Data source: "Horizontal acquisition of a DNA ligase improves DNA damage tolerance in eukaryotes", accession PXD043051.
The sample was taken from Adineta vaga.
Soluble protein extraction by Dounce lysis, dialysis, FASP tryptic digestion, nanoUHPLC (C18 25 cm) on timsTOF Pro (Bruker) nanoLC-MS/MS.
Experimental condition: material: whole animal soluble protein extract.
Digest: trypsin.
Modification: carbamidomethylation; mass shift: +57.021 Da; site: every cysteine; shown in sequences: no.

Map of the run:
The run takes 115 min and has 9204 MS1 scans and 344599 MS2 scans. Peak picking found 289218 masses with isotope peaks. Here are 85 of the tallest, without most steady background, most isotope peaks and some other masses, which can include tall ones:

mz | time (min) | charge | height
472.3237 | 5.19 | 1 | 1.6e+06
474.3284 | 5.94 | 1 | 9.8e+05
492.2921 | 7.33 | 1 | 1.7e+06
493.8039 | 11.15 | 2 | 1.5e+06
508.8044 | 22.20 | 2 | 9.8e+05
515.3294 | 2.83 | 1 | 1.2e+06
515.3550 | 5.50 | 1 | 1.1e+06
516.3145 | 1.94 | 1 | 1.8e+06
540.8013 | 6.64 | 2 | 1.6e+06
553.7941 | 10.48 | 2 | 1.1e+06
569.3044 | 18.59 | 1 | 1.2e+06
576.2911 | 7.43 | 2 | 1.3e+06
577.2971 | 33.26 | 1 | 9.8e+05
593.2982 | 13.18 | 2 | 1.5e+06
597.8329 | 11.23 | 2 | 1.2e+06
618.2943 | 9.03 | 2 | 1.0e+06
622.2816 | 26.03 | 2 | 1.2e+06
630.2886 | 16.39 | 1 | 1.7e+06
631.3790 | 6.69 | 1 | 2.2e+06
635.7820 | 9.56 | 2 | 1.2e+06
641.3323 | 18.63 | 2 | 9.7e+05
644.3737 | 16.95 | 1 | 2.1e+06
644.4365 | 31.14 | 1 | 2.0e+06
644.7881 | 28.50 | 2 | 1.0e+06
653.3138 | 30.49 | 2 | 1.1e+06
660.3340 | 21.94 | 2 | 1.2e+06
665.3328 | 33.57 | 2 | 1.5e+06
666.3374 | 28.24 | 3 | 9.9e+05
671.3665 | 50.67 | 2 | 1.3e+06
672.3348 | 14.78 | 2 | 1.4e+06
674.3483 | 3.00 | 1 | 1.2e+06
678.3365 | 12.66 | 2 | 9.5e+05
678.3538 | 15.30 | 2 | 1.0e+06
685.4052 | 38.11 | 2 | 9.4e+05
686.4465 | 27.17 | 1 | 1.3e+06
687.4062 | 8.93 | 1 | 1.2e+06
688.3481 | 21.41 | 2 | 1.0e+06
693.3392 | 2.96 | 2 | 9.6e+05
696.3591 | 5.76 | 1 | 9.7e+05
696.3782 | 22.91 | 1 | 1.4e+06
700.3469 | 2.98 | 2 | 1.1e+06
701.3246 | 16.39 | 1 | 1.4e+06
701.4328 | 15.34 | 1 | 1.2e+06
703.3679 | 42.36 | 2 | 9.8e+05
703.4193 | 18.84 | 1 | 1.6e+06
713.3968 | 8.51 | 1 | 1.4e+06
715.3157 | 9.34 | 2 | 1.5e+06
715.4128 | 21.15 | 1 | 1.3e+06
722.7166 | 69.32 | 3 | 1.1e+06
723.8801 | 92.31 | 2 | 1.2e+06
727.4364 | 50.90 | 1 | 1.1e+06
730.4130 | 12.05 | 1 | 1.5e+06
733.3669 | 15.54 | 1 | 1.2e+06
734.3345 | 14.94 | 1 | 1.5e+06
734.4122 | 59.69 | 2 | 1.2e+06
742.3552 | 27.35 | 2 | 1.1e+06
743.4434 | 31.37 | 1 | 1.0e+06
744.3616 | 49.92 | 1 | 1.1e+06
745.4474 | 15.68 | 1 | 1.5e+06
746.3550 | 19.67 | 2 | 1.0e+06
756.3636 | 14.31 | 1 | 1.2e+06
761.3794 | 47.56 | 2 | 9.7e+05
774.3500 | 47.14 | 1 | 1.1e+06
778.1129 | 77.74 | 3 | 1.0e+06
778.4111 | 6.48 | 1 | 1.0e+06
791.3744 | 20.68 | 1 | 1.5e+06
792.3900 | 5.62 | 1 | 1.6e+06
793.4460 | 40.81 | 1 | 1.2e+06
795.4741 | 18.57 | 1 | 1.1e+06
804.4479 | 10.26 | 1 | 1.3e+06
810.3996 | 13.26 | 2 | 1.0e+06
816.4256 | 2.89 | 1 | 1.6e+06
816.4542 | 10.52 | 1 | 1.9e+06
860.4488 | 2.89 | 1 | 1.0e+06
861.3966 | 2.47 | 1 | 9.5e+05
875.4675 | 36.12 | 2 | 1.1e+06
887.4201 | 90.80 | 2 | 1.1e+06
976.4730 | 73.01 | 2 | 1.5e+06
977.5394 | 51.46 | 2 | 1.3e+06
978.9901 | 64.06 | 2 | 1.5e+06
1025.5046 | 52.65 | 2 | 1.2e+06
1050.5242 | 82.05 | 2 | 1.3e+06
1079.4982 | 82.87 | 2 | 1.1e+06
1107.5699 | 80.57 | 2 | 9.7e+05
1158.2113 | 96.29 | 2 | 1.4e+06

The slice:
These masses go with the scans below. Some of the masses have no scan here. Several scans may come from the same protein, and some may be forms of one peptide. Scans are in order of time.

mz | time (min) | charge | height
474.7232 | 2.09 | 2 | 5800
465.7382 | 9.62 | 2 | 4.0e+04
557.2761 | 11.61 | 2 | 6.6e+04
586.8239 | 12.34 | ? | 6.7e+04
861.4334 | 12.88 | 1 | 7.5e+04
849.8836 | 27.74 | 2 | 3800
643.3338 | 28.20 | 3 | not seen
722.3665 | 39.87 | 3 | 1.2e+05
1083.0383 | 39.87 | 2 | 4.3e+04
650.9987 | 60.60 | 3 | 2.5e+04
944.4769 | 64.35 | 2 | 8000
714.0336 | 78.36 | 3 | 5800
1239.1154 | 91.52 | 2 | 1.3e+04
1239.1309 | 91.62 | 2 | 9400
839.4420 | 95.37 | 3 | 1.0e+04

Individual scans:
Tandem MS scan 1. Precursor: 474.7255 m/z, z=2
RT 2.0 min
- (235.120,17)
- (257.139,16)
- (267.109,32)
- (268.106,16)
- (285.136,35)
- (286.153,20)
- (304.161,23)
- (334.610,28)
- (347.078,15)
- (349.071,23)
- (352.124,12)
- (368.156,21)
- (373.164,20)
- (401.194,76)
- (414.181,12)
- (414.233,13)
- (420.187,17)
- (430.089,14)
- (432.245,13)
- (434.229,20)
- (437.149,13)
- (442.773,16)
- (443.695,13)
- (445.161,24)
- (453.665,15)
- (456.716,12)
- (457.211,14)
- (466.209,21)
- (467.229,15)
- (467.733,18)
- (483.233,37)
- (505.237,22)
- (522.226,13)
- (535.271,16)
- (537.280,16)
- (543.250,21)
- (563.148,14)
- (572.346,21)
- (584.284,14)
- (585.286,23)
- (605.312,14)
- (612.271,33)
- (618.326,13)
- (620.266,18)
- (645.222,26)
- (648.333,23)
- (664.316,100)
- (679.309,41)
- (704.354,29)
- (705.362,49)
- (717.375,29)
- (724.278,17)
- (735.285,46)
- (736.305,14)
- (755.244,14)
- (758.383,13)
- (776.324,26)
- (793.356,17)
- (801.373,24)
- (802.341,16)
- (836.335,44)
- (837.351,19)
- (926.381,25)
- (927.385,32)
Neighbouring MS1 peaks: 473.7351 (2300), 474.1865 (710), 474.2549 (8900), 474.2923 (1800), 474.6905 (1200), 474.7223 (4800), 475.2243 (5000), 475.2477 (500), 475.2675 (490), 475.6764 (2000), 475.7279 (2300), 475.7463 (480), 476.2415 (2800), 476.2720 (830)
Proposed peptides:
1. FHETATDK - 70%
2. anything else - 30%
From: Xanthine dehydrogenase (EDS130_LOCUS33294, A0A815JLW1, Adineta ricciae), if the peptide is right
Peak annotations:
- (235.120,17) unassigned
- (257.139,16) a2
- (267.109,32) unassigned
- (268.106,16) unassigned
- (285.136,35) b2
- (286.153,20) unassigned
- (304.161,23) unassigned
- (334.610,28) unassigned
- (347.078,15) unassigned
- (349.071,23) unassigned
- (352.124,12) unassigned
- (368.156,21) int(HET)
- (373.164,20) unassigned
- (401.194,76) y7++
- (414.181,12) b3
- (414.233,13) unassigned
- (420.187,17) unassigned
- (430.089,14) unassigned
- (432.245,13) unassigned
- (434.229,20) y4
- (437.149,13) unassigned
- (442.773,16) unassigned
- (443.695,13) unassigned
- (445.161,24) unassigned
- (453.665,15) unassigned
- (456.716,12) unassigned
- (457.211,14) unassigned
- (466.209,21) parent-NH3++
- (467.229,15) unassigned
- (467.733,18) unassigned
- (483.233,37) unassigned
- (505.237,22) unassigned
- (522.226,13) unassigned
- (535.271,16) y5
- (537.280,16) unassigned
- (543.250,21) unassigned
- (563.148,14) unassigned
- (572.346,21) unassigned
- (584.284,14) unassigned
- (585.286,23) unassigned
- (605.312,14) unassigned
- (612.271,33) unassigned
- (618.326,13) unassigned
- (620.266,18) unassigned
- (645.222,26) unassigned
- (648.333,23) unassigned
- (664.316,100) y6
- (679.309,41) unassigned
- (704.354,29) unassigned
- (705.362,49) unassigned
- (717.375,29) unassigned
- (724.278,17) unassigned
- (735.285,46) unassigned
- (736.305,14) unassigned
- (755.244,14) unassigned
- (758.383,13) unassigned
- (776.324,26) unassigned
- (793.356,17) unassigned
- (801.373,24) y7
- (802.341,16) b7
- (836.335,44) unassigned
- (837.351,19) unassigned
- (926.381,25) unassigned
- (927.385,32) unassigned

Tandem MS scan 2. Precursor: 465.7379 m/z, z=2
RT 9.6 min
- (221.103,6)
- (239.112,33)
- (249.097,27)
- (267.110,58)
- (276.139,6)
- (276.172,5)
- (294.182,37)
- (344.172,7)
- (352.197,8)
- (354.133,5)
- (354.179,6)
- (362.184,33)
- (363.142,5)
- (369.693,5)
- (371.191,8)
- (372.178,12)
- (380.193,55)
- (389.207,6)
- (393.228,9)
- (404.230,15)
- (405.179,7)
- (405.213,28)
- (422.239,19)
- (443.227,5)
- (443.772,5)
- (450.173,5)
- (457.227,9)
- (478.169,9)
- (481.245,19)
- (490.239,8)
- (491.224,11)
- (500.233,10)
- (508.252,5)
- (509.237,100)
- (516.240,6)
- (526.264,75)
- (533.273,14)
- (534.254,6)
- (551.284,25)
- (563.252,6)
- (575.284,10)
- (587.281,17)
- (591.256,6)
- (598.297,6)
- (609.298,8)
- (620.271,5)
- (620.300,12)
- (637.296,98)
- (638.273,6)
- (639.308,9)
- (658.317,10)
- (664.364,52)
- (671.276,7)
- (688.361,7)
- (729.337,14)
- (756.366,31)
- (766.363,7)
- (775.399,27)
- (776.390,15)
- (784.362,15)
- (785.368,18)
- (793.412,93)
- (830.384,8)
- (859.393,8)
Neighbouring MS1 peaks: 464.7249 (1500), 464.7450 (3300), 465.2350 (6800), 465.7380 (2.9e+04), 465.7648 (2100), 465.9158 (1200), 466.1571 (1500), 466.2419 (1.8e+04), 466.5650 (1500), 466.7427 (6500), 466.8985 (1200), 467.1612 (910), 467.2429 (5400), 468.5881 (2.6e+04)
Proposed peptides:
1. HEIEQFK - 99%
From: V-type proton ATPase subunit G (EDS130_LOCUS32187, A0A815FWZ3, Adineta ricciae)
Peak annotations:
- (221.103,6) unassigned
- (239.112,33) a2
- (249.097,27) b2-H2O
- (267.110,58) b2
- (276.139,6) unassigned
- (276.172,5) y2-H2O
- (294.182,37) y2
- (344.172,7) unassigned
- (352.197,8) a3
- (354.133,5) unassigned
- (354.179,6) unassigned
- (362.184,33) b3-H2O
- (363.142,5) unassigned
- (369.693,5) unassigned
- (371.191,8) int(IEQ)
- (372.178,12) int(EIE)
- (380.193,55) b3
- (389.207,6) unassigned
- (393.228,9) unassigned
- (404.230,15) y3-H2O
- (405.179,7) int(EQF)
- (405.213,28) y3-NH3
- (422.239,19) y3
- (443.227,5) unassigned
- (443.772,5) unassigned
- (450.173,5) unassigned
- (457.227,9) parent-NH3++
- (478.169,9) unassigned
- (481.245,19) a4
- (490.239,8) unassigned
- (491.224,11) b4-H2O
- (500.233,10) int(EIEQ)
- (508.252,5) unassigned
- (509.237,100) b4
- (516.240,6) unassigned
- (526.264,75) unassigned
- (533.273,14) y4-H2O
- (534.254,6) y4-NH3
- (551.284,25) y4
- (563.252,6) unassigned
- (575.284,10) unassigned
- (587.281,17) unassigned
- (591.256,6) unassigned
- (598.297,6) unassigned
- (609.298,8) a5
- (620.271,5) b5-NH3
- (620.300,12) unassigned
- (637.296,98) b5
- (638.273,6) unassigned
- (639.308,9) unassigned
- (658.317,10) unassigned
- (664.364,52) y5
- (671.276,7) unassigned
- (688.361,7) unassigned
- (729.337,14) unassigned
- (756.366,31) a6
- (766.363,7) unassigned
- (775.399,27) y6-H2O
- (776.390,15) y6-NH3
- (784.362,15) b6
- (785.368,18) unassigned
- (793.412,93) y6
- (830.384,8) unassigned
- (859.393,8) unassigned

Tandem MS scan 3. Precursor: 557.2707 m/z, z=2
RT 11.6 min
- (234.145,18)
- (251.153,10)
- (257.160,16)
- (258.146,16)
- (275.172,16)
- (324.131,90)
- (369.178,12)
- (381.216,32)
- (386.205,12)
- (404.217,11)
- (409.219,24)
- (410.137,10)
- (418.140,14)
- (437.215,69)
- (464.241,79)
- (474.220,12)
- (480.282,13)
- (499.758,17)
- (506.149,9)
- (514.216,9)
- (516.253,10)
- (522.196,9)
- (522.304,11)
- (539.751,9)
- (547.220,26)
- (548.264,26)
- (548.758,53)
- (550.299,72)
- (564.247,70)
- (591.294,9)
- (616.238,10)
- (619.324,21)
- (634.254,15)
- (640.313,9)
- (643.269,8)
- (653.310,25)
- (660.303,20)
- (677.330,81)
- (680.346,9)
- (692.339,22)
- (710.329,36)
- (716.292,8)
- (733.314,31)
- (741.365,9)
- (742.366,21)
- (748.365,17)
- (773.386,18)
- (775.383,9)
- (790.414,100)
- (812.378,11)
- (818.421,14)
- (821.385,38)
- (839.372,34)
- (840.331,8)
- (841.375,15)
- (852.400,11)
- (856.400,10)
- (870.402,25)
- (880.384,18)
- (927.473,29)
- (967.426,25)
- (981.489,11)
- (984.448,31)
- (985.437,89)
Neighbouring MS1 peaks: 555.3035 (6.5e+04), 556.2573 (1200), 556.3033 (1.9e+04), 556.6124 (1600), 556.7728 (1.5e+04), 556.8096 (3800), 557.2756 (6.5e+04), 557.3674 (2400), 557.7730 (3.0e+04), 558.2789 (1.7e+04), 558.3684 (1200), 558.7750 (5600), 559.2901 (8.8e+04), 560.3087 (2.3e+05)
Proposed peptides:
1. DAHLICEQK - 99%
From: a variant or close relative of Glycerol-3-phosphate dehydrogenase [NAD(+)] (XAT740_LOCUS9986, A0A814CDB2, Adineta ricciae)
Peak annotations:
- (234.145,18) unassigned
- (251.153,10) int(HL)
- (257.160,16) y2-H2O
- (258.146,16) y2-NH3
- (275.172,16) y2
- (324.131,90) b3
- (369.178,12) unassigned
- (381.216,32) unassigned
- (386.205,12) y3-H2O
- (404.217,11) y3
- (409.219,24) a4
- (410.137,10) unassigned
- (418.140,14) int(CEQ)
- (437.215,69) b4
- (464.241,79) y7++
- (474.220,12) unassigned
- (480.282,13) unassigned
- (499.758,17) y8++
- (506.149,9) unassigned
- (514.216,9) unassigned
- (516.253,10) int(LICE)
- (522.196,9) unassigned
- (522.304,11) a5
- (539.751,9) unassigned
- (547.220,26) y4-NH3
- (548.264,26) parent-H2O++
- (548.758,53) parent-NH3++
- (550.299,72) b5
- (564.247,70) y4
- (591.294,9) unassigned
- (616.238,10) unassigned
- (619.324,21) unassigned
- (634.254,15) unassigned
- (640.313,9) unassigned
- (643.269,8) unassigned
- (653.310,25) unassigned
- (660.303,20) y5-NH3
- (677.330,81) y5
- (680.346,9) unassigned
- (692.339,22) unassigned
- (710.329,36) b6
- (716.292,8) unassigned
- (733.314,31) unassigned
- (741.365,9) unassigned
- (742.366,21) unassigned
- (748.365,17) unassigned
- (773.386,18) y6-NH3
- (775.383,9) unassigned
- (790.414,100) y6
- (812.378,11) unassigned
- (818.421,14) unassigned
- (821.385,38) unassigned
- (839.372,34) b7
- (840.331,8) unassigned
- (841.375,15) unassigned
- (852.400,11) unassigned
- (856.400,10) unassigned
- (870.402,25) unassigned
- (880.384,18) unassigned
- (927.473,29) y7
- (967.426,25) b8
- (981.489,11) y8-NH3
- (984.448,31) unassigned
- (985.437,89) unassigned

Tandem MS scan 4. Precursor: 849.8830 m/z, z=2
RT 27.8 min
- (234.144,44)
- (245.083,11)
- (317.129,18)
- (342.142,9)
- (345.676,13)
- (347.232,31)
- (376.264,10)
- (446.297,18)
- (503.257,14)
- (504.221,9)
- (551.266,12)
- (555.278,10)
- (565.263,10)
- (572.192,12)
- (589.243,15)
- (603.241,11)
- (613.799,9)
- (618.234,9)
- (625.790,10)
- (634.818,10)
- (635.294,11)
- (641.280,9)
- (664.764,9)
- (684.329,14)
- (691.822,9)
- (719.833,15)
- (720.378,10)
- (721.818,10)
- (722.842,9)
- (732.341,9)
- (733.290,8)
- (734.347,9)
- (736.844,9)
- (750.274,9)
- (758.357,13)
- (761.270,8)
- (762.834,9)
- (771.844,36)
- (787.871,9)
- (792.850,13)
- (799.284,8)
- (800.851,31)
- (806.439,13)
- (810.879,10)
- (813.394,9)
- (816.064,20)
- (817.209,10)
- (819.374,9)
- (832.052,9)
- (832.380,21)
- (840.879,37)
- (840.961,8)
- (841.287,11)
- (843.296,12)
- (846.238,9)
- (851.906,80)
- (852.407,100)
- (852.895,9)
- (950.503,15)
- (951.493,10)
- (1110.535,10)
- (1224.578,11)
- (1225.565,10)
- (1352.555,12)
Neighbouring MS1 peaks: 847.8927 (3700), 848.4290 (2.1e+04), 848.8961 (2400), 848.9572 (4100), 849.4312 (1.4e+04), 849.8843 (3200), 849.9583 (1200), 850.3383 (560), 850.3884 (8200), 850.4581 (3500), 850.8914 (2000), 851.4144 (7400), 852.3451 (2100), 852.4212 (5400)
Proposed peptides:
1. VGCGTGGCGSCTVVISK - 99%
From: Xanthine dehydrogenase (EDS130_LOCUS33294, A0A815JLW1, Adineta ricciae)
Peak annotations:
- (234.144,44) y2
- (245.083,11) unassigned
- (317.129,18) b3
- (342.142,9) unassigned
- (345.676,13) unassigned
- (347.232,31) y3
- (376.264,10) unassigned
- (446.297,18) y4
- (503.257,14) unassigned
- (504.221,9) unassigned
- (551.266,12) unassigned
- (555.278,10) unassigned
- (565.263,10) unassigned
- (572.192,12) unassigned
- (589.243,15) b7
- (603.241,11) unassigned
- (613.799,9) unassigned
- (618.234,9) unassigned
- (625.790,10) unassigned
- (634.818,10) unassigned
- (635.294,11) unassigned
- (641.280,9) unassigned
- (664.764,9) unassigned
- (684.329,14) unassigned
- (691.822,9) y14++
- (719.833,15) unassigned
- (720.378,10) unassigned
- (721.818,10) unassigned
- (722.842,9) unassigned
- (732.341,9) unassigned
- (733.290,8) unassigned
- (734.347,9) unassigned
- (736.844,9) unassigned
- (750.274,9) unassigned
- (758.357,13) unassigned
- (761.270,8) unassigned
- (762.834,9) y15-H2O++
- (771.844,36) y15++
- (787.871,9) unassigned
- (792.850,13) unassigned
- (799.284,8) unassigned
- (800.851,31) unassigned
- (806.439,13) y7
- (810.879,10) unassigned
- (813.394,9) unassigned
- (816.064,20) unassigned
- (817.209,10) unassigned
- (819.374,9) unassigned
- (832.052,9) unassigned
- (832.380,21) unassigned
- (840.879,37) parent-H2O++
- (840.961,8) unassigned
- (841.287,11) unassigned
- (843.296,12) unassigned
- (846.238,9) unassigned
- (851.906,80) unassigned
- (852.407,100) unassigned
- (852.895,9) unassigned
- (950.503,15) y9
- (951.493,10) unassigned
- (1110.535,10) y10
- (1224.578,11) y12
- (1225.565,10) unassigned
- (1352.555,12) b14

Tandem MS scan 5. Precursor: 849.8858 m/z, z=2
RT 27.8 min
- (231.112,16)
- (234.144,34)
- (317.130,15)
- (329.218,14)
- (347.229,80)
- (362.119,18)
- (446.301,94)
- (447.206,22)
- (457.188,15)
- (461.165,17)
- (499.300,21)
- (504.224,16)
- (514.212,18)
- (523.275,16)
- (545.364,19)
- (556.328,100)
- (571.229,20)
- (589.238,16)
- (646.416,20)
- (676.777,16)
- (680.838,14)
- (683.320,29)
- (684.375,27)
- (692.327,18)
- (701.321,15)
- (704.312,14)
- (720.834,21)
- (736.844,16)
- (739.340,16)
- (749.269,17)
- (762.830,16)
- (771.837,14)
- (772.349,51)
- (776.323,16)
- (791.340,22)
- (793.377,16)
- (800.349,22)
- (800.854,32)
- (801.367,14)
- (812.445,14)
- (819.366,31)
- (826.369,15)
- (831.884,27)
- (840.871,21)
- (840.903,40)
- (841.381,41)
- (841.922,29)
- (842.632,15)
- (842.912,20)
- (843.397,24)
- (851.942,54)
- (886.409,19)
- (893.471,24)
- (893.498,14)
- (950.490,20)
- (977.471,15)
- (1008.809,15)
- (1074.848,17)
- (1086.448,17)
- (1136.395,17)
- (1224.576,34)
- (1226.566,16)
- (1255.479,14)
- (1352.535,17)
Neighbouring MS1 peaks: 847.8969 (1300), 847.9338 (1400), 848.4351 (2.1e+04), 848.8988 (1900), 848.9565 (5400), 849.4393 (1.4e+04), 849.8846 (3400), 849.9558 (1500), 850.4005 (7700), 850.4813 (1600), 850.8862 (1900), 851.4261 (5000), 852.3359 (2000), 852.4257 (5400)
Same precursor as scan 4 and at about the same time. Recurring here: that scan's b7, b14, y2, y3, y4, y9, y12 and y15++.
Proposed peptides:
1. VGCGTGGCGSCTVVISK - 99%
From: Xanthine dehydrogenase (EDS130_LOCUS33294, A0A815JLW1, Adineta ricciae)
Peak annotations:
- (231.112,16) unassigned
- (234.144,34) y2
- (317.130,15) b3
- (329.218,14) y3-H2O
- (347.229,80) y3
- (362.119,18) unassigned
- (446.301,94) y4
- (447.206,22) unassigned
- (457.188,15) b5-H2O
- (461.165,17) unassigned
- (499.300,21) unassigned
- (504.224,16) unassigned
- (514.212,18) b6-H2O
- (523.275,16) unassigned
- (545.364,19) y5
- (556.328,100) unassigned
- (571.229,20) b7-H2O
- (589.238,16) b7
- (646.416,20) y6
- (676.777,16) unassigned
- (680.838,14) unassigned
- (683.320,29) unassigned
- (684.375,27) unassigned
- (692.327,18) unassigned
- (701.321,15) unassigned
- (704.312,14) unassigned
- (720.834,21) unassigned
- (736.844,16) unassigned
- (739.340,16) unassigned
- (749.269,17) b8
- (762.830,16) y15-H2O++
- (771.837,14) y15++
- (772.349,51) unassigned
- (776.323,16) unassigned
- (791.340,22) y16-H2O++
- (793.377,16) unassigned
- (800.349,22) y16++
- (800.854,32) y16++ M+1
- (801.367,14) unassigned
- (812.445,14) unassigned
- (819.366,31) unassigned
- (826.369,15) unassigned
- (831.884,27) unassigned
- (840.871,21) parent-H2O++
- (840.903,40) unassigned
- (841.381,41) unassigned
- (841.922,29) unassigned
- (842.632,15) unassigned
- (842.912,20) unassigned
- (843.397,24) unassigned
- (851.942,54) unassigned
- (886.409,19) unassigned
- (893.471,24) y8
- (893.498,14) unassigned
- (950.490,20) y9
- (977.471,15) unassigned
- (1008.809,15) unassigned
- (1074.848,17) unassigned
- (1086.448,17) unassigned
- (1136.395,17) b12-H2O
- (1224.576,34) y12
- (1226.566,16) unassigned
- (1255.479,14) unassigned
- (1352.535,17) b14

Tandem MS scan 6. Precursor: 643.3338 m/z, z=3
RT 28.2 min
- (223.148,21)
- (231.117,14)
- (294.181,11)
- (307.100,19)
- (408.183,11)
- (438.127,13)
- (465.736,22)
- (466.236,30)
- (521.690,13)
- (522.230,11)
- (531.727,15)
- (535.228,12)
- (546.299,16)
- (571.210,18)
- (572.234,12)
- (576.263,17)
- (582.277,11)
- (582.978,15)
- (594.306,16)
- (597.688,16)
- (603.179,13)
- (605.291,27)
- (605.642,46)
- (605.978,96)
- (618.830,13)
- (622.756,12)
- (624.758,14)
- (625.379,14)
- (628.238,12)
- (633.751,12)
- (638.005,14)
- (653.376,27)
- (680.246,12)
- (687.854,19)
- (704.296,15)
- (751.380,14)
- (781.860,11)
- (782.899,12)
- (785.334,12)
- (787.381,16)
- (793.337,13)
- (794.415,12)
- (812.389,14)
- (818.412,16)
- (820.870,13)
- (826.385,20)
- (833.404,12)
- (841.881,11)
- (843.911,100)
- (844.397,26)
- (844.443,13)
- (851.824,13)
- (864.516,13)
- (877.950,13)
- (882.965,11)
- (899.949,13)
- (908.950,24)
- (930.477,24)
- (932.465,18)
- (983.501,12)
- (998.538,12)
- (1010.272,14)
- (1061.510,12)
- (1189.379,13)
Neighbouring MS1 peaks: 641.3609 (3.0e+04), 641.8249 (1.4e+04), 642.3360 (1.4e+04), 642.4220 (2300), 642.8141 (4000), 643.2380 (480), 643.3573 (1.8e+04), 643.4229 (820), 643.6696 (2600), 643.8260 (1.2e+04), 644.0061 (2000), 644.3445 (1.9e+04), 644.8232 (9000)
Proposed peptides: unassigned

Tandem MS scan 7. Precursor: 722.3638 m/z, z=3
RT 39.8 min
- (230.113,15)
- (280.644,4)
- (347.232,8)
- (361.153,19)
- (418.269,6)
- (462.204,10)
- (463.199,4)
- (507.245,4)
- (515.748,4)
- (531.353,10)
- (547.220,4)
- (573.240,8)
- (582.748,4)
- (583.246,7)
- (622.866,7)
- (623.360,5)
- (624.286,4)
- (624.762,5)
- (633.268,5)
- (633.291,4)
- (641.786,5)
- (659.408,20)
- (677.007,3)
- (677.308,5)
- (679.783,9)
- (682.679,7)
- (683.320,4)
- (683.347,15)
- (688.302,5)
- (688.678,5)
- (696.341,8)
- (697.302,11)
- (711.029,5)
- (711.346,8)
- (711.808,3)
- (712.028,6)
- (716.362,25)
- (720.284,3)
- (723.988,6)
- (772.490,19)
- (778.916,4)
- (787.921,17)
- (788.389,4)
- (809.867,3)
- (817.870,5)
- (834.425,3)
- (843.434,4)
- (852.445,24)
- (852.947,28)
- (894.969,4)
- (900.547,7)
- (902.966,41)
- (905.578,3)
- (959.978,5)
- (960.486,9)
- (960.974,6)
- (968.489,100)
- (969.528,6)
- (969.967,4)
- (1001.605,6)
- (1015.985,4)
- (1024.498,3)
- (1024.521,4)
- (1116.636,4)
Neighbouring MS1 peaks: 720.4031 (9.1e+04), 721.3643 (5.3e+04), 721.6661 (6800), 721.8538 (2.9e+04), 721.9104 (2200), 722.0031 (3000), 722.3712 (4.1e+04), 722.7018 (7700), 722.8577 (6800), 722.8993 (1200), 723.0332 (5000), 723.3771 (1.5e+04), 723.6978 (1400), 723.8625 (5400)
Proposed peptides:
1. TQMTEESNKE[Methyl]TQTQIAALK - 30%
2. anything else - 70%
From: V-type proton ATPase subunit G (EDS130_LOCUS32187, A0A815FWZ3, Adineta ricciae), if the peptide is right
Peak annotations:
- (230.113,15) b2
- (280.644,4) unassigned
- (347.232,8) unassigned
- (361.153,19) b3
- (418.269,6) unassigned
- (462.204,10) b4
- (463.199,4) unassigned
- (507.245,4) unassigned
- (515.748,4) unassigned
- (531.353,10) unassigned
- (547.220,4) unassigned
- (573.240,8) b5-H2O
- (582.748,4) unassigned
- (583.246,7) unassigned
- (622.866,7) y11++
- (623.360,5) unassigned
- (624.286,4) unassigned
- (624.762,5) unassigned
- (633.268,5) unassigned
- (633.291,4) unassigned
- (641.786,5) unassigned
- (659.408,20) unassigned
- (677.007,3) unassigned
- (677.308,5) unassigned
- (679.783,9) unassigned
- (682.679,7) unassigned
- (683.320,4) unassigned
- (683.347,15) unassigned
- (688.302,5) unassigned
- (688.678,5) y18+++
- (696.341,8) unassigned
- (697.302,11) unassigned
- (711.029,5) unassigned
- (711.346,8) unassigned
- (711.808,3) unassigned
- (712.028,6) unassigned
- (716.362,25) parent-H2O+++
- (720.284,3) b6
- (723.988,6) unassigned
- (772.490,19) unassigned
- (778.916,4) y14-H2O++
- (787.921,17) y14++
- (788.389,4) unassigned
- (809.867,3) unassigned
- (817.870,5) unassigned
- (834.425,3) unassigned
- (843.434,4) y15-H2O++
- (852.445,24) y15++
- (852.947,28) y15++ M+1
- (894.969,4) unassigned
- (900.547,7) unassigned
- (902.966,41) y16++
- (905.578,3) unassigned
- (959.978,5) y17-NH3++
- (960.486,9) y17-NH3++ M+1
- (960.974,6) unassigned
- (968.489,100) y17++
- (969.528,6) unassigned
- (969.967,4) unassigned
- (1001.605,6) unassigned
- (1015.985,4) unassigned
- (1024.498,3) unassigned
- (1024.521,4) unassigned
- (1116.636,4) y10

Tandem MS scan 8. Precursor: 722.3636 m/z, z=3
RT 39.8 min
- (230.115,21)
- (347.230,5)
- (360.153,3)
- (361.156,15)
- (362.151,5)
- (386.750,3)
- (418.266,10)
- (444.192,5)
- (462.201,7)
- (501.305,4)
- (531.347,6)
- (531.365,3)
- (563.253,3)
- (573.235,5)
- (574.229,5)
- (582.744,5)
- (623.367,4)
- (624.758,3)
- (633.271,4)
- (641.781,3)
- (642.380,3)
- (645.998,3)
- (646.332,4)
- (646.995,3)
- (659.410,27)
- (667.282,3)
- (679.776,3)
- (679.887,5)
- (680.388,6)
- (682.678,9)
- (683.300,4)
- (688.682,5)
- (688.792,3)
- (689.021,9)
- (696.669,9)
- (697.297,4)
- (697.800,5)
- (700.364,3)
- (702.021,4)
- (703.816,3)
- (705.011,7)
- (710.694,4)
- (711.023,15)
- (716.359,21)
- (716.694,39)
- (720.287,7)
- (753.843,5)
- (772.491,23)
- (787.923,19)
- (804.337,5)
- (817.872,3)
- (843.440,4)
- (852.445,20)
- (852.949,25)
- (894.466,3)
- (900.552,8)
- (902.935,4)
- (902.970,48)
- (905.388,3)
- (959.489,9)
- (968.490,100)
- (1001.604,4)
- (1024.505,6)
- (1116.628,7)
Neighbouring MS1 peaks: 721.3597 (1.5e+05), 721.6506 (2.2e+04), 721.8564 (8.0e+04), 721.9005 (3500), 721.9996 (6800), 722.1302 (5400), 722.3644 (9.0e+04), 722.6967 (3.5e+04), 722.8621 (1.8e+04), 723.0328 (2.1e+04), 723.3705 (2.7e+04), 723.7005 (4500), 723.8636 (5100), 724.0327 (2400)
Proposed peptides:
1. TQMTEESNKE[Methyl]TQTQIAALK - 35%
2. anything else - 65%
From: V-type proton ATPase subunit G (EDS130_LOCUS32187, A0A815FWZ3, Adineta ricciae), if the peptide is right
Peak annotations:
- (230.115,21) b2
- (347.230,5) unassigned
- (360.153,3) unassigned
- (361.156,15) b3
- (362.151,5) unassigned
- (386.750,3) unassigned
- (418.266,10) unassigned
- (444.192,5) b4-H2O
- (462.201,7) b4
- (501.305,4) unassigned
- (531.347,6) unassigned
- (531.365,3) unassigned
- (563.253,3) unassigned
- (573.235,5) b5-H2O
- (574.229,5) unassigned
- (582.744,5) unassigned
- (623.367,4) unassigned
- (624.758,3) unassigned
- (633.271,4) unassigned
- (641.781,3) unassigned
- (642.380,3) unassigned
- (645.998,3) y17+++
- (646.332,4) y17+++ M+1
- (646.995,3) unassigned
- (659.410,27) unassigned
- (667.282,3) unassigned
- (679.776,3) unassigned
- (679.887,5) y12++
- (680.388,6) y12++ M+1
- (682.678,9) unassigned
- (683.300,4) unassigned
- (688.682,5) y18+++
- (688.792,3) unassigned
- (689.021,9) y18+++ M+1
- (696.669,9) unassigned
- (697.297,4) unassigned
- (697.800,5) unassigned
- (700.364,3) unassigned
- (702.021,4) unassigned
- (703.816,3) unassigned
- (705.011,7) unassigned
- (710.694,4) unassigned
- (711.023,15) unassigned
- (716.359,21) parent-H2O+++
- (716.694,39) parent-NH3+++
- (720.287,7) b6
- (753.843,5) unassigned
- (772.491,23) unassigned
- (787.923,19) y14++
- (804.337,5) unassigned
- (817.872,3) unassigned
- (843.440,4) y15-H2O++
- (852.445,20) y15++
- (852.949,25) y15++ M+1
- (894.466,3) unassigned
- (900.552,8) unassigned
- (902.935,4) unassigned
- (902.970,48) y16++
- (905.388,3) unassigned
- (959.489,9) y17-H2O++
- (968.490,100) y17++
- (1001.604,4) unassigned
- (1024.505,6) unassigned
- (1116.628,7) y10

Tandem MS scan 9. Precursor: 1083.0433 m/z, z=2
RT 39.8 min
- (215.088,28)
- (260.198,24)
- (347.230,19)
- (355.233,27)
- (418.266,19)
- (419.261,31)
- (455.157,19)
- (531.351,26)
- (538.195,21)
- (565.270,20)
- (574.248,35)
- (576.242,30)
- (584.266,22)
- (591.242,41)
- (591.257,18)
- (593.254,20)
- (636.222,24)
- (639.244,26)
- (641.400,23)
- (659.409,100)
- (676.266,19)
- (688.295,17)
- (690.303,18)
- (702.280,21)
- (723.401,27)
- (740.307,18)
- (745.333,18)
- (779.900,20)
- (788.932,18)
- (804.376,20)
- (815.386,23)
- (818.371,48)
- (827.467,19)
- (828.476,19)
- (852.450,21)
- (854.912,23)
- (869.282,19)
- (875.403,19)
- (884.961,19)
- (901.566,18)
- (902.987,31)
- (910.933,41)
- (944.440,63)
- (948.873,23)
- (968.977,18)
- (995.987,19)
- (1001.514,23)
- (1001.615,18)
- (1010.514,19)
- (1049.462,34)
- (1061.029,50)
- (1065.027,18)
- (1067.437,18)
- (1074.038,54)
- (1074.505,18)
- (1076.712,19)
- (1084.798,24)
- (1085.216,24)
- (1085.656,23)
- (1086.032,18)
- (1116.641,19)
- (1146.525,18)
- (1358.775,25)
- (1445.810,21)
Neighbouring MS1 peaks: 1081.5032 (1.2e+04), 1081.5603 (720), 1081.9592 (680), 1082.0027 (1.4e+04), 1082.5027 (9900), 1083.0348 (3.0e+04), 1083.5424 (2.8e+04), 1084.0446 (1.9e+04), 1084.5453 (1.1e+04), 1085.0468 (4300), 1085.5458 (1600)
Proposed peptides: none found

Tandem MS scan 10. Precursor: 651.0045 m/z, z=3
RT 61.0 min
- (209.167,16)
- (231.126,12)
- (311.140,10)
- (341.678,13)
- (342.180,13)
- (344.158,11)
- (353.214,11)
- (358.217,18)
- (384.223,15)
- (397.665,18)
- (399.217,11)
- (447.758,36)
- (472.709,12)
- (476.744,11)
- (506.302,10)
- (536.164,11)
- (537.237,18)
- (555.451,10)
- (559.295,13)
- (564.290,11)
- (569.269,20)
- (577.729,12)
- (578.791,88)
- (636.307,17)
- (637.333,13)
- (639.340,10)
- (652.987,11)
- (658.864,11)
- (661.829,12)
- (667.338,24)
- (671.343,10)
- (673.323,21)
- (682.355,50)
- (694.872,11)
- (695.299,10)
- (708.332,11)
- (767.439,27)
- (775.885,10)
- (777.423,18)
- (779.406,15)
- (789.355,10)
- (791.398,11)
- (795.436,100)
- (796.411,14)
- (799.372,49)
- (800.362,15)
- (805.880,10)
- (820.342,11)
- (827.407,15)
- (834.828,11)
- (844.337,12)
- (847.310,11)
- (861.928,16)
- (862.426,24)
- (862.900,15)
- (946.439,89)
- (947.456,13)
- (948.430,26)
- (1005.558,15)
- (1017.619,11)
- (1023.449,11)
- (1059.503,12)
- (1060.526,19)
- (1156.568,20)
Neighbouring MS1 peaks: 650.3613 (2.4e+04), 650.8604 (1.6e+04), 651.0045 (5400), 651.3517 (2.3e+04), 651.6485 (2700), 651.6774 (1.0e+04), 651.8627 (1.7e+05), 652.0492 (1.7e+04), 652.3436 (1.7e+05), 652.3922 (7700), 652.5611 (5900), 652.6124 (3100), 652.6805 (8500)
Proposed peptides:
1. KHTSDLLPIFYVCQ[Deamidated]TK - 50%
2. KHTSDILPIFYVCQ[Deamidated]TK - 50%
From: Xanthine dehydrogenase (EDS130_LOCUS33294, A0A815JLW1, Adineta ricciae)
Peak annotations for the leading candidate:
- (209.167,16) unassigned
- (231.126,12) unassigned
- (311.140,10) int(FY)
- (341.678,13) b6++
- (342.180,13) unassigned
- (344.158,11) unassigned
- (353.214,11) unassigned
- (358.217,18) int(PIF)
- (384.223,15) unassigned
- (397.665,18) unassigned
- (399.217,11) unassigned
- (447.758,36) unassigned
- (472.709,12) unassigned
- (476.744,11) unassigned
- (506.302,10) unassigned
- (536.164,11) unassigned
- (537.237,18) y4
- (555.451,10) unassigned
- (559.295,13) unassigned
- (564.290,11) unassigned
- (569.269,20) b5
- (577.729,12) unassigned
- (578.791,88) y9++
- (636.307,17) y5
- (637.333,13) unassigned
- (639.340,10) unassigned
- (652.987,11) unassigned
- (658.864,11) unassigned
- (661.829,12) unassigned
- (667.338,24) unassigned
- (671.343,10) unassigned
- (673.323,21) unassigned
- (682.355,50) b6
- (694.872,11) unassigned
- (695.299,10) unassigned
- (708.332,11) unassigned
- (767.439,27) a7
- (775.885,10) unassigned
- (777.423,18) b7-H2O
- (779.406,15) b13-NH3++
- (789.355,10) unassigned
- (791.398,11) unassigned
- (795.436,100) b7
- (796.411,14) unassigned
- (799.372,49) y6
- (800.362,15) unassigned
- (805.880,10) unassigned
- (820.342,11) unassigned
- (827.407,15) unassigned
- (834.828,11) unassigned
- (844.337,12) unassigned
- (847.310,11) unassigned
- (861.928,16) unassigned
- (862.426,24) unassigned
- (862.900,15) unassigned
- (946.439,89) y7
- (947.456,13) unassigned
- (948.430,26) unassigned
- (1005.558,15) b9
- (1017.619,11) unassigned
- (1023.449,11) unassigned
- (1059.503,12) y8
- (1060.526,19) unassigned
- (1156.568,20) y9

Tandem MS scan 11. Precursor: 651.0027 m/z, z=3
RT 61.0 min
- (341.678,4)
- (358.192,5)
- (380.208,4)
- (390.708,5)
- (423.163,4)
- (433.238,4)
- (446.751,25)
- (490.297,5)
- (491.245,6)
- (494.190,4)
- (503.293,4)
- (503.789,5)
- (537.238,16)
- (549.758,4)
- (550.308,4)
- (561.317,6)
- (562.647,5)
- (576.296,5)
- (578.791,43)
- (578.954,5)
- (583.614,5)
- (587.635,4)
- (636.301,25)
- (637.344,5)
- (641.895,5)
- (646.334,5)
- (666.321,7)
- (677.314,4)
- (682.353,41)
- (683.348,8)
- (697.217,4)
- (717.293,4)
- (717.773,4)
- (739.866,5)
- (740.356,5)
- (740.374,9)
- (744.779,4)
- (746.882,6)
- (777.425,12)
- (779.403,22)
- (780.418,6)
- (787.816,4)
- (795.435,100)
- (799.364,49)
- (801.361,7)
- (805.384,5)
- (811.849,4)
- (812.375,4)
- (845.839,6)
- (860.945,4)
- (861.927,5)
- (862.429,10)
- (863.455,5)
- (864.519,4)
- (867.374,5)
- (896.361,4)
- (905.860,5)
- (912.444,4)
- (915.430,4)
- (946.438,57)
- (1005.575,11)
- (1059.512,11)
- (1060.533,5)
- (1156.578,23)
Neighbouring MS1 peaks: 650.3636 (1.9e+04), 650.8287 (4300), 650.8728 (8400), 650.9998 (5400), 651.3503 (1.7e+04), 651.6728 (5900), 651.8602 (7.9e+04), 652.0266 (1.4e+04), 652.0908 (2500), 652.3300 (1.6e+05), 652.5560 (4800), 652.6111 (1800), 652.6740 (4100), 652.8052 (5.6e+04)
Proposed peptides:
1. KHTSDLLPIFYVCQ[Deamidated]TK - 45%
2. KHTSDILPIFYVCQ[Deamidated]TK - 45%
From: Xanthine dehydrogenase (EDS130_LOCUS33294, A0A815JLW1, Adineta ricciae)
Peak annotations for the leading candidate:
- (341.678,4) b6++
- (358.192,5) unassigned
- (380.208,4) unassigned
- (390.708,5) unassigned
- (423.163,4) unassigned
- (433.238,4) unassigned
- (446.751,25) b8++
- (490.297,5) unassigned
- (491.245,6) unassigned
- (494.190,4) unassigned
- (503.293,4) b9++
- (503.789,5) unassigned
- (537.238,16) y4
- (549.758,4) unassigned
- (550.308,4) unassigned
- (561.317,6) unassigned
- (562.647,5) unassigned
- (576.296,5) unassigned
- (578.791,43) y9++
- (578.954,5) unassigned
- (583.614,5) unassigned
- (587.635,4) unassigned
- (636.301,25) y5
- (637.344,5) unassigned
- (641.895,5) unassigned
- (646.334,5) unassigned
- (666.321,7) unassigned
- (677.314,4) unassigned
- (682.353,41) b6
- (683.348,8) y11-NH3++
- (697.217,4) unassigned
- (717.293,4) unassigned
- (717.773,4) unassigned
- (739.866,5) unassigned
- (740.356,5) unassigned
- (740.374,9) y12-H2O++
- (744.779,4) unassigned
- (746.882,6) unassigned
- (777.425,12) b7-H2O
- (779.403,22) b13-NH3++
- (780.418,6) unassigned
- (787.816,4) unassigned
- (795.435,100) b7
- (799.364,49) y6
- (801.361,7) unassigned
- (805.384,5) unassigned
- (811.849,4) unassigned
- (812.375,4) unassigned
- (845.839,6) unassigned
- (860.945,4) unassigned
- (861.927,5) unassigned
- (862.429,10) unassigned
- (863.455,5) unassigned
- (864.519,4) unassigned
- (867.374,5) unassigned
- (896.361,4) unassigned
- (905.860,5) unassigned
- (912.444,4) unassigned
- (915.430,4) unassigned
- (946.438,57) y7
- (1005.575,11) b9
- (1059.512,11) y8
- (1060.533,5) unassigned
- (1156.578,23) y9

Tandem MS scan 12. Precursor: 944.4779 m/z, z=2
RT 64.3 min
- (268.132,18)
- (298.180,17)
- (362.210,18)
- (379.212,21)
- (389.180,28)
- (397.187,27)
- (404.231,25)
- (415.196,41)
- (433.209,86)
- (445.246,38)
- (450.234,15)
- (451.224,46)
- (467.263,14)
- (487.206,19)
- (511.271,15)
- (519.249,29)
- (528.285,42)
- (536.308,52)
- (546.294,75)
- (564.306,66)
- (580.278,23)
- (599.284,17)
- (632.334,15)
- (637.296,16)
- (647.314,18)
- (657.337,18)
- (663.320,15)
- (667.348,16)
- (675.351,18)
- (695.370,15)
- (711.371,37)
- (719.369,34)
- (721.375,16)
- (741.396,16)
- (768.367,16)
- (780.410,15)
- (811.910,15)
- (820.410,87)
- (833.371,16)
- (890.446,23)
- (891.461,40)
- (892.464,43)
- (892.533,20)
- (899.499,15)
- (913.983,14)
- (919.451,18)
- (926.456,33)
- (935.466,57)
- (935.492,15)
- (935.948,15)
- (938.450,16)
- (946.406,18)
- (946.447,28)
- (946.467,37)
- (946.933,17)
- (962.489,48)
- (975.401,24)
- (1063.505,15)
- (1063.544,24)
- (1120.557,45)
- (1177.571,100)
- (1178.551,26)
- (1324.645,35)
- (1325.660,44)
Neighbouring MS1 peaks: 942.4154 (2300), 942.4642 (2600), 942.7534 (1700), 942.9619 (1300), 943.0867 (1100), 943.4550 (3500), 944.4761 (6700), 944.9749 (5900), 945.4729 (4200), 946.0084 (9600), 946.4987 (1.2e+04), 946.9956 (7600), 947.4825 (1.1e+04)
Proposed peptides: none found

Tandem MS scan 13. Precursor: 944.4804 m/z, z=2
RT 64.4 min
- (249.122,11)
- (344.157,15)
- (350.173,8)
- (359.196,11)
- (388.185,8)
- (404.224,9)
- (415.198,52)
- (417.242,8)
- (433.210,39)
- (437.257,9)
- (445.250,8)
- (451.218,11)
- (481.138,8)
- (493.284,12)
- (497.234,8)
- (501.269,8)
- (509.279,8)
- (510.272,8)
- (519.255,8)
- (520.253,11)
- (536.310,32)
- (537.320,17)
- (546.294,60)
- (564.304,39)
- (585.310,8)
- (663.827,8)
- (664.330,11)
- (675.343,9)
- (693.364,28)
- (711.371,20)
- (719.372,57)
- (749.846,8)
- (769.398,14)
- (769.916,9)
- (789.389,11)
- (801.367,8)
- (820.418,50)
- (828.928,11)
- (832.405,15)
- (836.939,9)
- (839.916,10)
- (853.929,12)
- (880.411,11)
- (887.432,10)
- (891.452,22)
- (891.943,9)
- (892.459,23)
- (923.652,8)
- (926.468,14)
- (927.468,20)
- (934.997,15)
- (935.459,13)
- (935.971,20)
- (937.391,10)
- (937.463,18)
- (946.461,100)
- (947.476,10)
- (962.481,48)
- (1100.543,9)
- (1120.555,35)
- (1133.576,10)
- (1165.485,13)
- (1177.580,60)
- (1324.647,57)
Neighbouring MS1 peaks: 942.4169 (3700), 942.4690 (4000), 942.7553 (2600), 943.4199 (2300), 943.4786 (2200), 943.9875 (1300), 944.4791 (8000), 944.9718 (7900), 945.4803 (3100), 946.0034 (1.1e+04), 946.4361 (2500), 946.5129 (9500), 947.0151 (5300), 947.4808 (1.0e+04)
Proposed peptides: none found

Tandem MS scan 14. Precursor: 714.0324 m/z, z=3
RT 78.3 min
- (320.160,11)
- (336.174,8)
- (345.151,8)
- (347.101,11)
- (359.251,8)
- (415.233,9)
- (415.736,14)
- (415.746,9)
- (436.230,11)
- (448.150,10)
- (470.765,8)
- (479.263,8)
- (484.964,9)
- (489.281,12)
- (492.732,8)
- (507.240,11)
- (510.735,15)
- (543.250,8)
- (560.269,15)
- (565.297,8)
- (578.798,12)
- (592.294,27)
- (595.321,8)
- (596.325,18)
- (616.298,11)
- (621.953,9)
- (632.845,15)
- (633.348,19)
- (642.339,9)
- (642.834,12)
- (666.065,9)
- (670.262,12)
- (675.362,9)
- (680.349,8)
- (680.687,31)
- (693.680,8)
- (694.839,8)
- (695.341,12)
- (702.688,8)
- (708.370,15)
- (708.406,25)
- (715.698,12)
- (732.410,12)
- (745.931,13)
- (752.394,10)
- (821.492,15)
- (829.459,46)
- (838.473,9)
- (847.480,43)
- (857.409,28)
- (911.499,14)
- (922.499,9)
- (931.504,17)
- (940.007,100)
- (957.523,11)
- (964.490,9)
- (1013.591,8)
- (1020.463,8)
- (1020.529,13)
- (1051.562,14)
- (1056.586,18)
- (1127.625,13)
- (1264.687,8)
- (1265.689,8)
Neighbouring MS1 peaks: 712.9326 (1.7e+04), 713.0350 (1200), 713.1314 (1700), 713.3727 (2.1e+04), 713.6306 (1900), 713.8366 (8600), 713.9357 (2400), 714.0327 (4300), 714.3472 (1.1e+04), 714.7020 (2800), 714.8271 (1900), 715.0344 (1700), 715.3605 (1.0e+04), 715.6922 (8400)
Proposed peptides:
1. TCGETTLLHAVQPMLELAR - 99%
From: BTB domain-containing protein (OKA104_LOCUS4091, A0A818KF55, Adineta steineri)
Peak annotations:
- (320.160,11) unassigned
- (336.174,8) unassigned
- (345.151,8) unassigned
- (347.101,11) int(CGE)
- (359.251,8) unassigned
- (415.233,9) y7++
- (415.736,14) unassigned
- (415.746,9) unassigned
- (436.230,11) int(HAVQ)
- (448.150,10) b4
- (470.765,8) unassigned
- (479.263,8) y8++
- (484.964,9) unassigned
- (489.281,12) unassigned
- (492.732,8) unassigned
- (507.240,11) b9++
- (510.735,15) unassigned
- (543.250,8) unassigned
- (560.269,15) unassigned
- (565.297,8) unassigned
- (578.798,12) unassigned
- (592.294,27) b11++
- (595.321,8) unassigned
- (596.325,18) unassigned
- (616.298,11) unassigned
- (621.953,9) unassigned
- (632.845,15) y11++
- (633.348,19) y11++ M+1
- (642.339,9) unassigned
- (642.834,12) unassigned
- (666.065,9) unassigned
- (670.262,12) unassigned
- (675.362,9) unassigned
- (680.349,8) y18+++
- (680.687,31) unassigned
- (693.680,8) unassigned
- (694.839,8) unassigned
- (695.341,12) unassigned
- (702.688,8) unassigned
- (708.370,15) unassigned
- (708.406,25) unassigned
- (715.698,12) unassigned
- (732.410,12) y6
- (745.931,13) y13++
- (752.394,10) unassigned
- (821.492,15) unassigned
- (829.459,46) y7
- (838.473,9) y15-NH3++
- (847.480,43) unassigned
- (857.409,28) unassigned
- (911.499,14) y16++
- (922.499,9) unassigned
- (931.504,17) y17-NH3++
- (940.007,100) y17++
- (957.523,11) y8
- (964.490,9) unassigned
- (1013.591,8) unassigned
- (1020.463,8) unassigned
- (1020.529,13) unassigned
- (1051.562,14) unassigned
- (1056.586,18) y9
- (1127.625,13) y10
- (1264.687,8) y11
- (1265.689,8) y11 M+1

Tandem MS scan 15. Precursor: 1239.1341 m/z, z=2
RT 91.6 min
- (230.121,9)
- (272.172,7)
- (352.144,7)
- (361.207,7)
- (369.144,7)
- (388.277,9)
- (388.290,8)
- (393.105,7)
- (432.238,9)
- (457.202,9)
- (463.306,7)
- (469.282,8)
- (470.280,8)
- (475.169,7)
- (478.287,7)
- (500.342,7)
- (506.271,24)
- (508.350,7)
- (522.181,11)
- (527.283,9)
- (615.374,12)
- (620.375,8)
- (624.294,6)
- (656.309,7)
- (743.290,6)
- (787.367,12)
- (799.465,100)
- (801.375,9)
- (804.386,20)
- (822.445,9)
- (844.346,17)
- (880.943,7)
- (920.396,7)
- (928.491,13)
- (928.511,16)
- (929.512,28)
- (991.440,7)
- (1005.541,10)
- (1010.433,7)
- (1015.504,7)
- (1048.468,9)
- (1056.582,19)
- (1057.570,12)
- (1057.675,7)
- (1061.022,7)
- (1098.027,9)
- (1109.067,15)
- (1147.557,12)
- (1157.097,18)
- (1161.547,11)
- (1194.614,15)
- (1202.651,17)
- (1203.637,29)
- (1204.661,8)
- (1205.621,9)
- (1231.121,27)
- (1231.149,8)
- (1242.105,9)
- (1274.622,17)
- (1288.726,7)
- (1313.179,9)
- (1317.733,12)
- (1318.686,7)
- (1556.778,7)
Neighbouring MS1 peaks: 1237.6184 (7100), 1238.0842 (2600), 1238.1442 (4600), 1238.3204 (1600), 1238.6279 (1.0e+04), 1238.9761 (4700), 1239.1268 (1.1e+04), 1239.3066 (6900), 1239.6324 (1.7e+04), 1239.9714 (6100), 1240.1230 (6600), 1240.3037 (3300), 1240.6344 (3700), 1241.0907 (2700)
Proposed peptides:
1. ALVNENYDELIFQEPSDLLVR - 90%
From: Uncharacterized protein (OKA104_LOCUS3711, A0A818JFQ8, Adineta steineri)
Peak annotations:
- (230.121,9) unassigned
- (272.172,7) unassigned
- (352.144,7) unassigned
- (361.207,7) unassigned
- (369.144,7) unassigned
- (388.277,9) unassigned
- (388.290,8) unassigned
- (393.105,7) unassigned
- (432.238,9) unassigned
- (457.202,9) int(VNEN)
- (463.306,7) unassigned
- (469.282,8) unassigned
- (470.280,8) unassigned
- (475.169,7) unassigned
- (478.287,7) unassigned
- (500.342,7) unassigned
- (506.271,24) unassigned
- (508.350,7) unassigned
- (522.181,11) int(ENYD)
- (527.283,9) b5
- (615.374,12) y5
- (620.375,8) unassigned
- (624.294,6) b6-NH3
- (656.309,7) unassigned
- (743.290,6) unassigned
- (787.367,12) b7-NH3
- (799.465,100) y7
- (801.375,9) unassigned
- (804.386,20) b7
- (822.445,9) unassigned
- (844.346,17) unassigned
- (880.943,7) unassigned
- (920.396,7) unassigned
- (928.491,13) unassigned
- (928.511,16) y8
- (929.512,28) unassigned
- (991.440,7) unassigned
- (1005.541,10) unassigned
- (1010.433,7) unassigned
- (1015.504,7) unassigned
- (1048.468,9) b9
- (1056.582,19) y9
- (1057.570,12) unassigned
- (1057.675,7) unassigned
- (1061.022,7) unassigned
- (1098.027,9) unassigned
- (1109.067,15) unassigned
- (1147.557,12) unassigned
- (1157.097,18) unassigned
- (1161.547,11) b10
- (1194.614,15) y20-H2O++
- (1202.651,17) unassigned
- (1203.637,29) y10
- (1204.661,8) unassigned
- (1205.621,9) unassigned
- (1231.121,27) unassigned
- (1231.149,8) unassigned
- (1242.105,9) unassigned
- (1274.622,17) b11
- (1288.726,7) unassigned
- (1313.179,9) unassigned
- (1317.733,12) unassigned
- (1318.686,7) unassigned
- (1556.778,7) unassigned

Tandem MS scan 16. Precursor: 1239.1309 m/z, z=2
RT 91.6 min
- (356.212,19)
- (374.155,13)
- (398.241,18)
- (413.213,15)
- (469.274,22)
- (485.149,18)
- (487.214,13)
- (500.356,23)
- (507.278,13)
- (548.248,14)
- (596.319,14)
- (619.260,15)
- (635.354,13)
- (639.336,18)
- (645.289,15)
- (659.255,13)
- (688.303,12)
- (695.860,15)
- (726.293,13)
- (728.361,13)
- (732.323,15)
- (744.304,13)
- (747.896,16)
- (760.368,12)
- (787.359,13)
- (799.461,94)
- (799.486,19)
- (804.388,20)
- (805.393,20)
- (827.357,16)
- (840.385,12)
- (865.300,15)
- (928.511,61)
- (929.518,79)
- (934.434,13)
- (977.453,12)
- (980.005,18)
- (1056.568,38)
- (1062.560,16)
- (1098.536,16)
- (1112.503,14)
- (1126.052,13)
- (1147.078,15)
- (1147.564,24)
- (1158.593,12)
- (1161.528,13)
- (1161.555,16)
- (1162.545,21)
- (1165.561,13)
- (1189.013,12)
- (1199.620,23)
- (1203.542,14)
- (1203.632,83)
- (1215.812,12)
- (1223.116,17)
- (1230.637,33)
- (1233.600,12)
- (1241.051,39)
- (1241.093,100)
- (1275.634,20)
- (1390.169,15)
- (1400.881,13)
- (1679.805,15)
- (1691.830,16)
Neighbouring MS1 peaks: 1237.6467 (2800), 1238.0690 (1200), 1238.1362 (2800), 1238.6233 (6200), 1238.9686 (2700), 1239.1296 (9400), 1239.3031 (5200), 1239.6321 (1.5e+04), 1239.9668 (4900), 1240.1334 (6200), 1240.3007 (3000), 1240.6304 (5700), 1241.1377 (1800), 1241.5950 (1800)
The same precursor as scan 15 and at about the same time. The peaks in common include scan 15's b7, b10, y7, y8, y9 and y10.
Proposed peptides:
1. ALVNENYDELIFQEPSDLLVR - 90%
From: Uncharacterized protein (OKA104_LOCUS3711, A0A818JFQ8, Adineta steineri)
Peak annotations:
- (356.212,19) unassigned
- (374.155,13) unassigned
- (398.241,18) b4
- (413.213,15) unassigned
- (469.274,22) unassigned
- (485.149,18) unassigned
- (487.214,13) unassigned
- (500.356,23) y4
- (507.278,13) unassigned
- (548.248,14) unassigned
- (596.319,14) unassigned
- (619.260,15) unassigned
- (635.354,13) unassigned
- (639.336,18) unassigned
- (645.289,15) unassigned
- (659.255,13) unassigned
- (688.303,12) unassigned
- (695.860,15) unassigned
- (726.293,13) unassigned
- (728.361,13) unassigned
- (732.323,15) unassigned
- (744.304,13) unassigned
- (747.896,16) unassigned
- (760.368,12) unassigned
- (787.359,13) b7-NH3
- (799.461,94) y7
- (799.486,19) unassigned
- (804.388,20) b7
- (805.393,20) b7 M+1
- (827.357,16) unassigned
- (840.385,12) unassigned
- (865.300,15) unassigned
- (928.511,61) y8
- (929.518,79) unassigned
- (934.434,13) unassigned
- (977.453,12) unassigned
- (980.005,18) unassigned
- (1056.568,38) y9
- (1062.560,16) unassigned
- (1098.536,16) unassigned
- (1112.503,14) unassigned
- (1126.052,13) unassigned
- (1147.078,15) y19++
- (1147.564,24) unassigned
- (1158.593,12) unassigned
- (1161.528,13) unassigned
- (1161.555,16) b10
- (1162.545,21) unassigned
- (1165.561,13) unassigned
- (1189.013,12) unassigned
- (1199.620,23) unassigned
- (1203.542,14) unassigned
- (1203.632,83) y10
- (1215.812,12) unassigned
- (1223.116,17) unassigned
- (1230.637,33) parent-NH3++
- (1233.600,12) unassigned
- (1241.051,39) unassigned
- (1241.093,100) unassigned
- (1275.634,20) unassigned
- (1390.169,15) unassigned
- (1400.881,13) unassigned
- (1679.805,15) unassigned
- (1691.830,16) unassigned

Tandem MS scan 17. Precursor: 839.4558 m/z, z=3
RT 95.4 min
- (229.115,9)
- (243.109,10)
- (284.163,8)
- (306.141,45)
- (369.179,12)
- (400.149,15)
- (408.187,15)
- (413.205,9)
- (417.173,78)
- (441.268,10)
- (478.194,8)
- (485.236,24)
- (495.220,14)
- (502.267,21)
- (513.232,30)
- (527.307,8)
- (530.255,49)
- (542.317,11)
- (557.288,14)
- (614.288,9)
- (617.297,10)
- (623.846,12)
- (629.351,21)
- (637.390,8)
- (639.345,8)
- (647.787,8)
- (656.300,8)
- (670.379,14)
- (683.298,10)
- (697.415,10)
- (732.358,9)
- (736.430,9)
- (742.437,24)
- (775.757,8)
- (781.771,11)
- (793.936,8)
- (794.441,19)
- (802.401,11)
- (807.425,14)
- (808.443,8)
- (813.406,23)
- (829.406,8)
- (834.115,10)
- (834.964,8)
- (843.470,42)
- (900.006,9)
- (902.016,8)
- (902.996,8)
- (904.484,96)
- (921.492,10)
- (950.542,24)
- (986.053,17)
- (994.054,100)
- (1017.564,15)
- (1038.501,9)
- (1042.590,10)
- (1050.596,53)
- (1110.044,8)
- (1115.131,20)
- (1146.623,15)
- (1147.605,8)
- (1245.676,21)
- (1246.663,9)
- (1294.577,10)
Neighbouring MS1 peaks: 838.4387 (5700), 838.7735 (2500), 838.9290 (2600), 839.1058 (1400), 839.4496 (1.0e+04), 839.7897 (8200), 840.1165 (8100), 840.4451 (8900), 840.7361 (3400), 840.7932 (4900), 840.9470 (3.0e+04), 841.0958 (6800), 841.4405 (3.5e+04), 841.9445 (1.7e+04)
Proposed peptides:
1. SSNKISTIVDLLVEIPHICIHK - 90%
From: Nucleolar protein 6 (KXQ929_LOCUS1470, A0A818IHV3, Adineta steineri)
Peak annotations:
- (229.115,9) unassigned
- (243.109,10) unassigned
- (284.163,8) unassigned
- (306.141,45) unassigned
- (369.179,12) unassigned
- (400.149,15) unassigned
- (408.187,15) unassigned
- (413.205,9) unassigned
- (417.173,78) unassigned
- (441.268,10) int(IVDL)
- (478.194,8) unassigned
- (485.236,24) unassigned
- (495.220,14) unassigned
- (502.267,21) unassigned
- (513.232,30) unassigned
- (527.307,8) unassigned
- (530.255,49) unassigned
- (542.317,11) unassigned
- (557.288,14) y4
- (614.288,9) unassigned
- (617.297,10) unassigned
- (623.846,12) unassigned
- (629.351,21) unassigned
- (637.390,8) unassigned
- (639.345,8) unassigned
- (647.787,8) unassigned
- (656.300,8) unassigned
- (670.379,14) y5
- (683.298,10) unassigned
- (697.415,10) unassigned
- (732.358,9) unassigned
- (736.430,9) y12++
- (742.437,24) unassigned
- (775.757,8) unassigned
- (781.771,11) unassigned
- (793.936,8) y13++
- (794.441,19) unassigned
- (802.401,11) unassigned
- (807.425,14) y6
- (808.443,8) unassigned
- (813.406,23) unassigned
- (829.406,8) unassigned
- (834.115,10) unassigned
- (834.964,8) y14-NH3++
- (843.470,42) y14++
- (900.006,9) y15++
- (902.016,8) unassigned
- (902.996,8) unassigned
- (904.484,96) y7
- (921.492,10) unassigned
- (950.542,24) y16++
- (986.053,17) unassigned
- (994.054,100) y17++
- (1017.564,15) y8
- (1038.501,9) unassigned
- (1042.590,10) unassigned
- (1050.596,53) y18++
- (1110.044,8) unassigned
- (1115.131,20) unassigned
- (1146.623,15) y9
- (1147.605,8) unassigned
- (1245.676,21) y10
- (1246.663,9) unassigned
- (1294.577,10) unassigned

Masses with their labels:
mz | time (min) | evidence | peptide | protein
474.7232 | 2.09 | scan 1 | FHETATDK (uncertain) | Xanthine dehydrogenase (A0A815JLW1), if the peptide is right
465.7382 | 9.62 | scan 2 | HEIEQFK | V-type proton ATPase subunit G (A0A815FWZ3)
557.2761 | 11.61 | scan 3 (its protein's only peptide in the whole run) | DAHLICEQK | a variant or close relative of Glycerol-3-phosphate dehydrogenase [NAD(+)] (A0A814CDB2) (rests on one peptide)
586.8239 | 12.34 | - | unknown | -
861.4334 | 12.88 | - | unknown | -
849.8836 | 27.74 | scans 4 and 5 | VGCGTGGCGSCTVVISK | Xanthine dehydrogenase (A0A815JLW1)
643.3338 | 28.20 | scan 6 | unknown | -
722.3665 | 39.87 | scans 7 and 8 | TQMTEESNKE[Methyl]TQTQIAALK (only a guess) | V-type proton ATPase subunit G (A0A815FWZ3), if the peptide is right
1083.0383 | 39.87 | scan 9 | unknown | -
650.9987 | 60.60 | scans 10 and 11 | KHTSDLLPIFYVCQ[Deamidated]TK (I or L uncertain) | Xanthine dehydrogenase (A0A815JLW1)
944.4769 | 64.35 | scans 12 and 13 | unknown | -
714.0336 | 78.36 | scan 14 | TCGETTLLHAVQPMLELAR | BTB domain-containing protein (A0A818KF55)
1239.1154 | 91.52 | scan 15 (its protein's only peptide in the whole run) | ALVNENYDELIFQEPSDLLVR | Uncharacterized protein (A0A818JFQ8) (rests on one peptide)
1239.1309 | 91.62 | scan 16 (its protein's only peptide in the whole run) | ALVNENYDELIFQEPSDLLVR | Uncharacterized protein (A0A818JFQ8) (rests on one peptide)
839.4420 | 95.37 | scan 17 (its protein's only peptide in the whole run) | SSNKISTIVDLLVEIPHICIHK | Nucleolar protein 6 (A0A818IHV3) (rests on one peptide)

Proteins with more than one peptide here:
- Scans 4, 5, 10 and 11: 2 peptides of Xanthine dehydrogenase (EDS130_LOCUS33294, A0A815JLW1, Adineta ricciae). These scans cover residues 49-65 and 332-347 of its 1308 residues. Scan 1 may belong here too.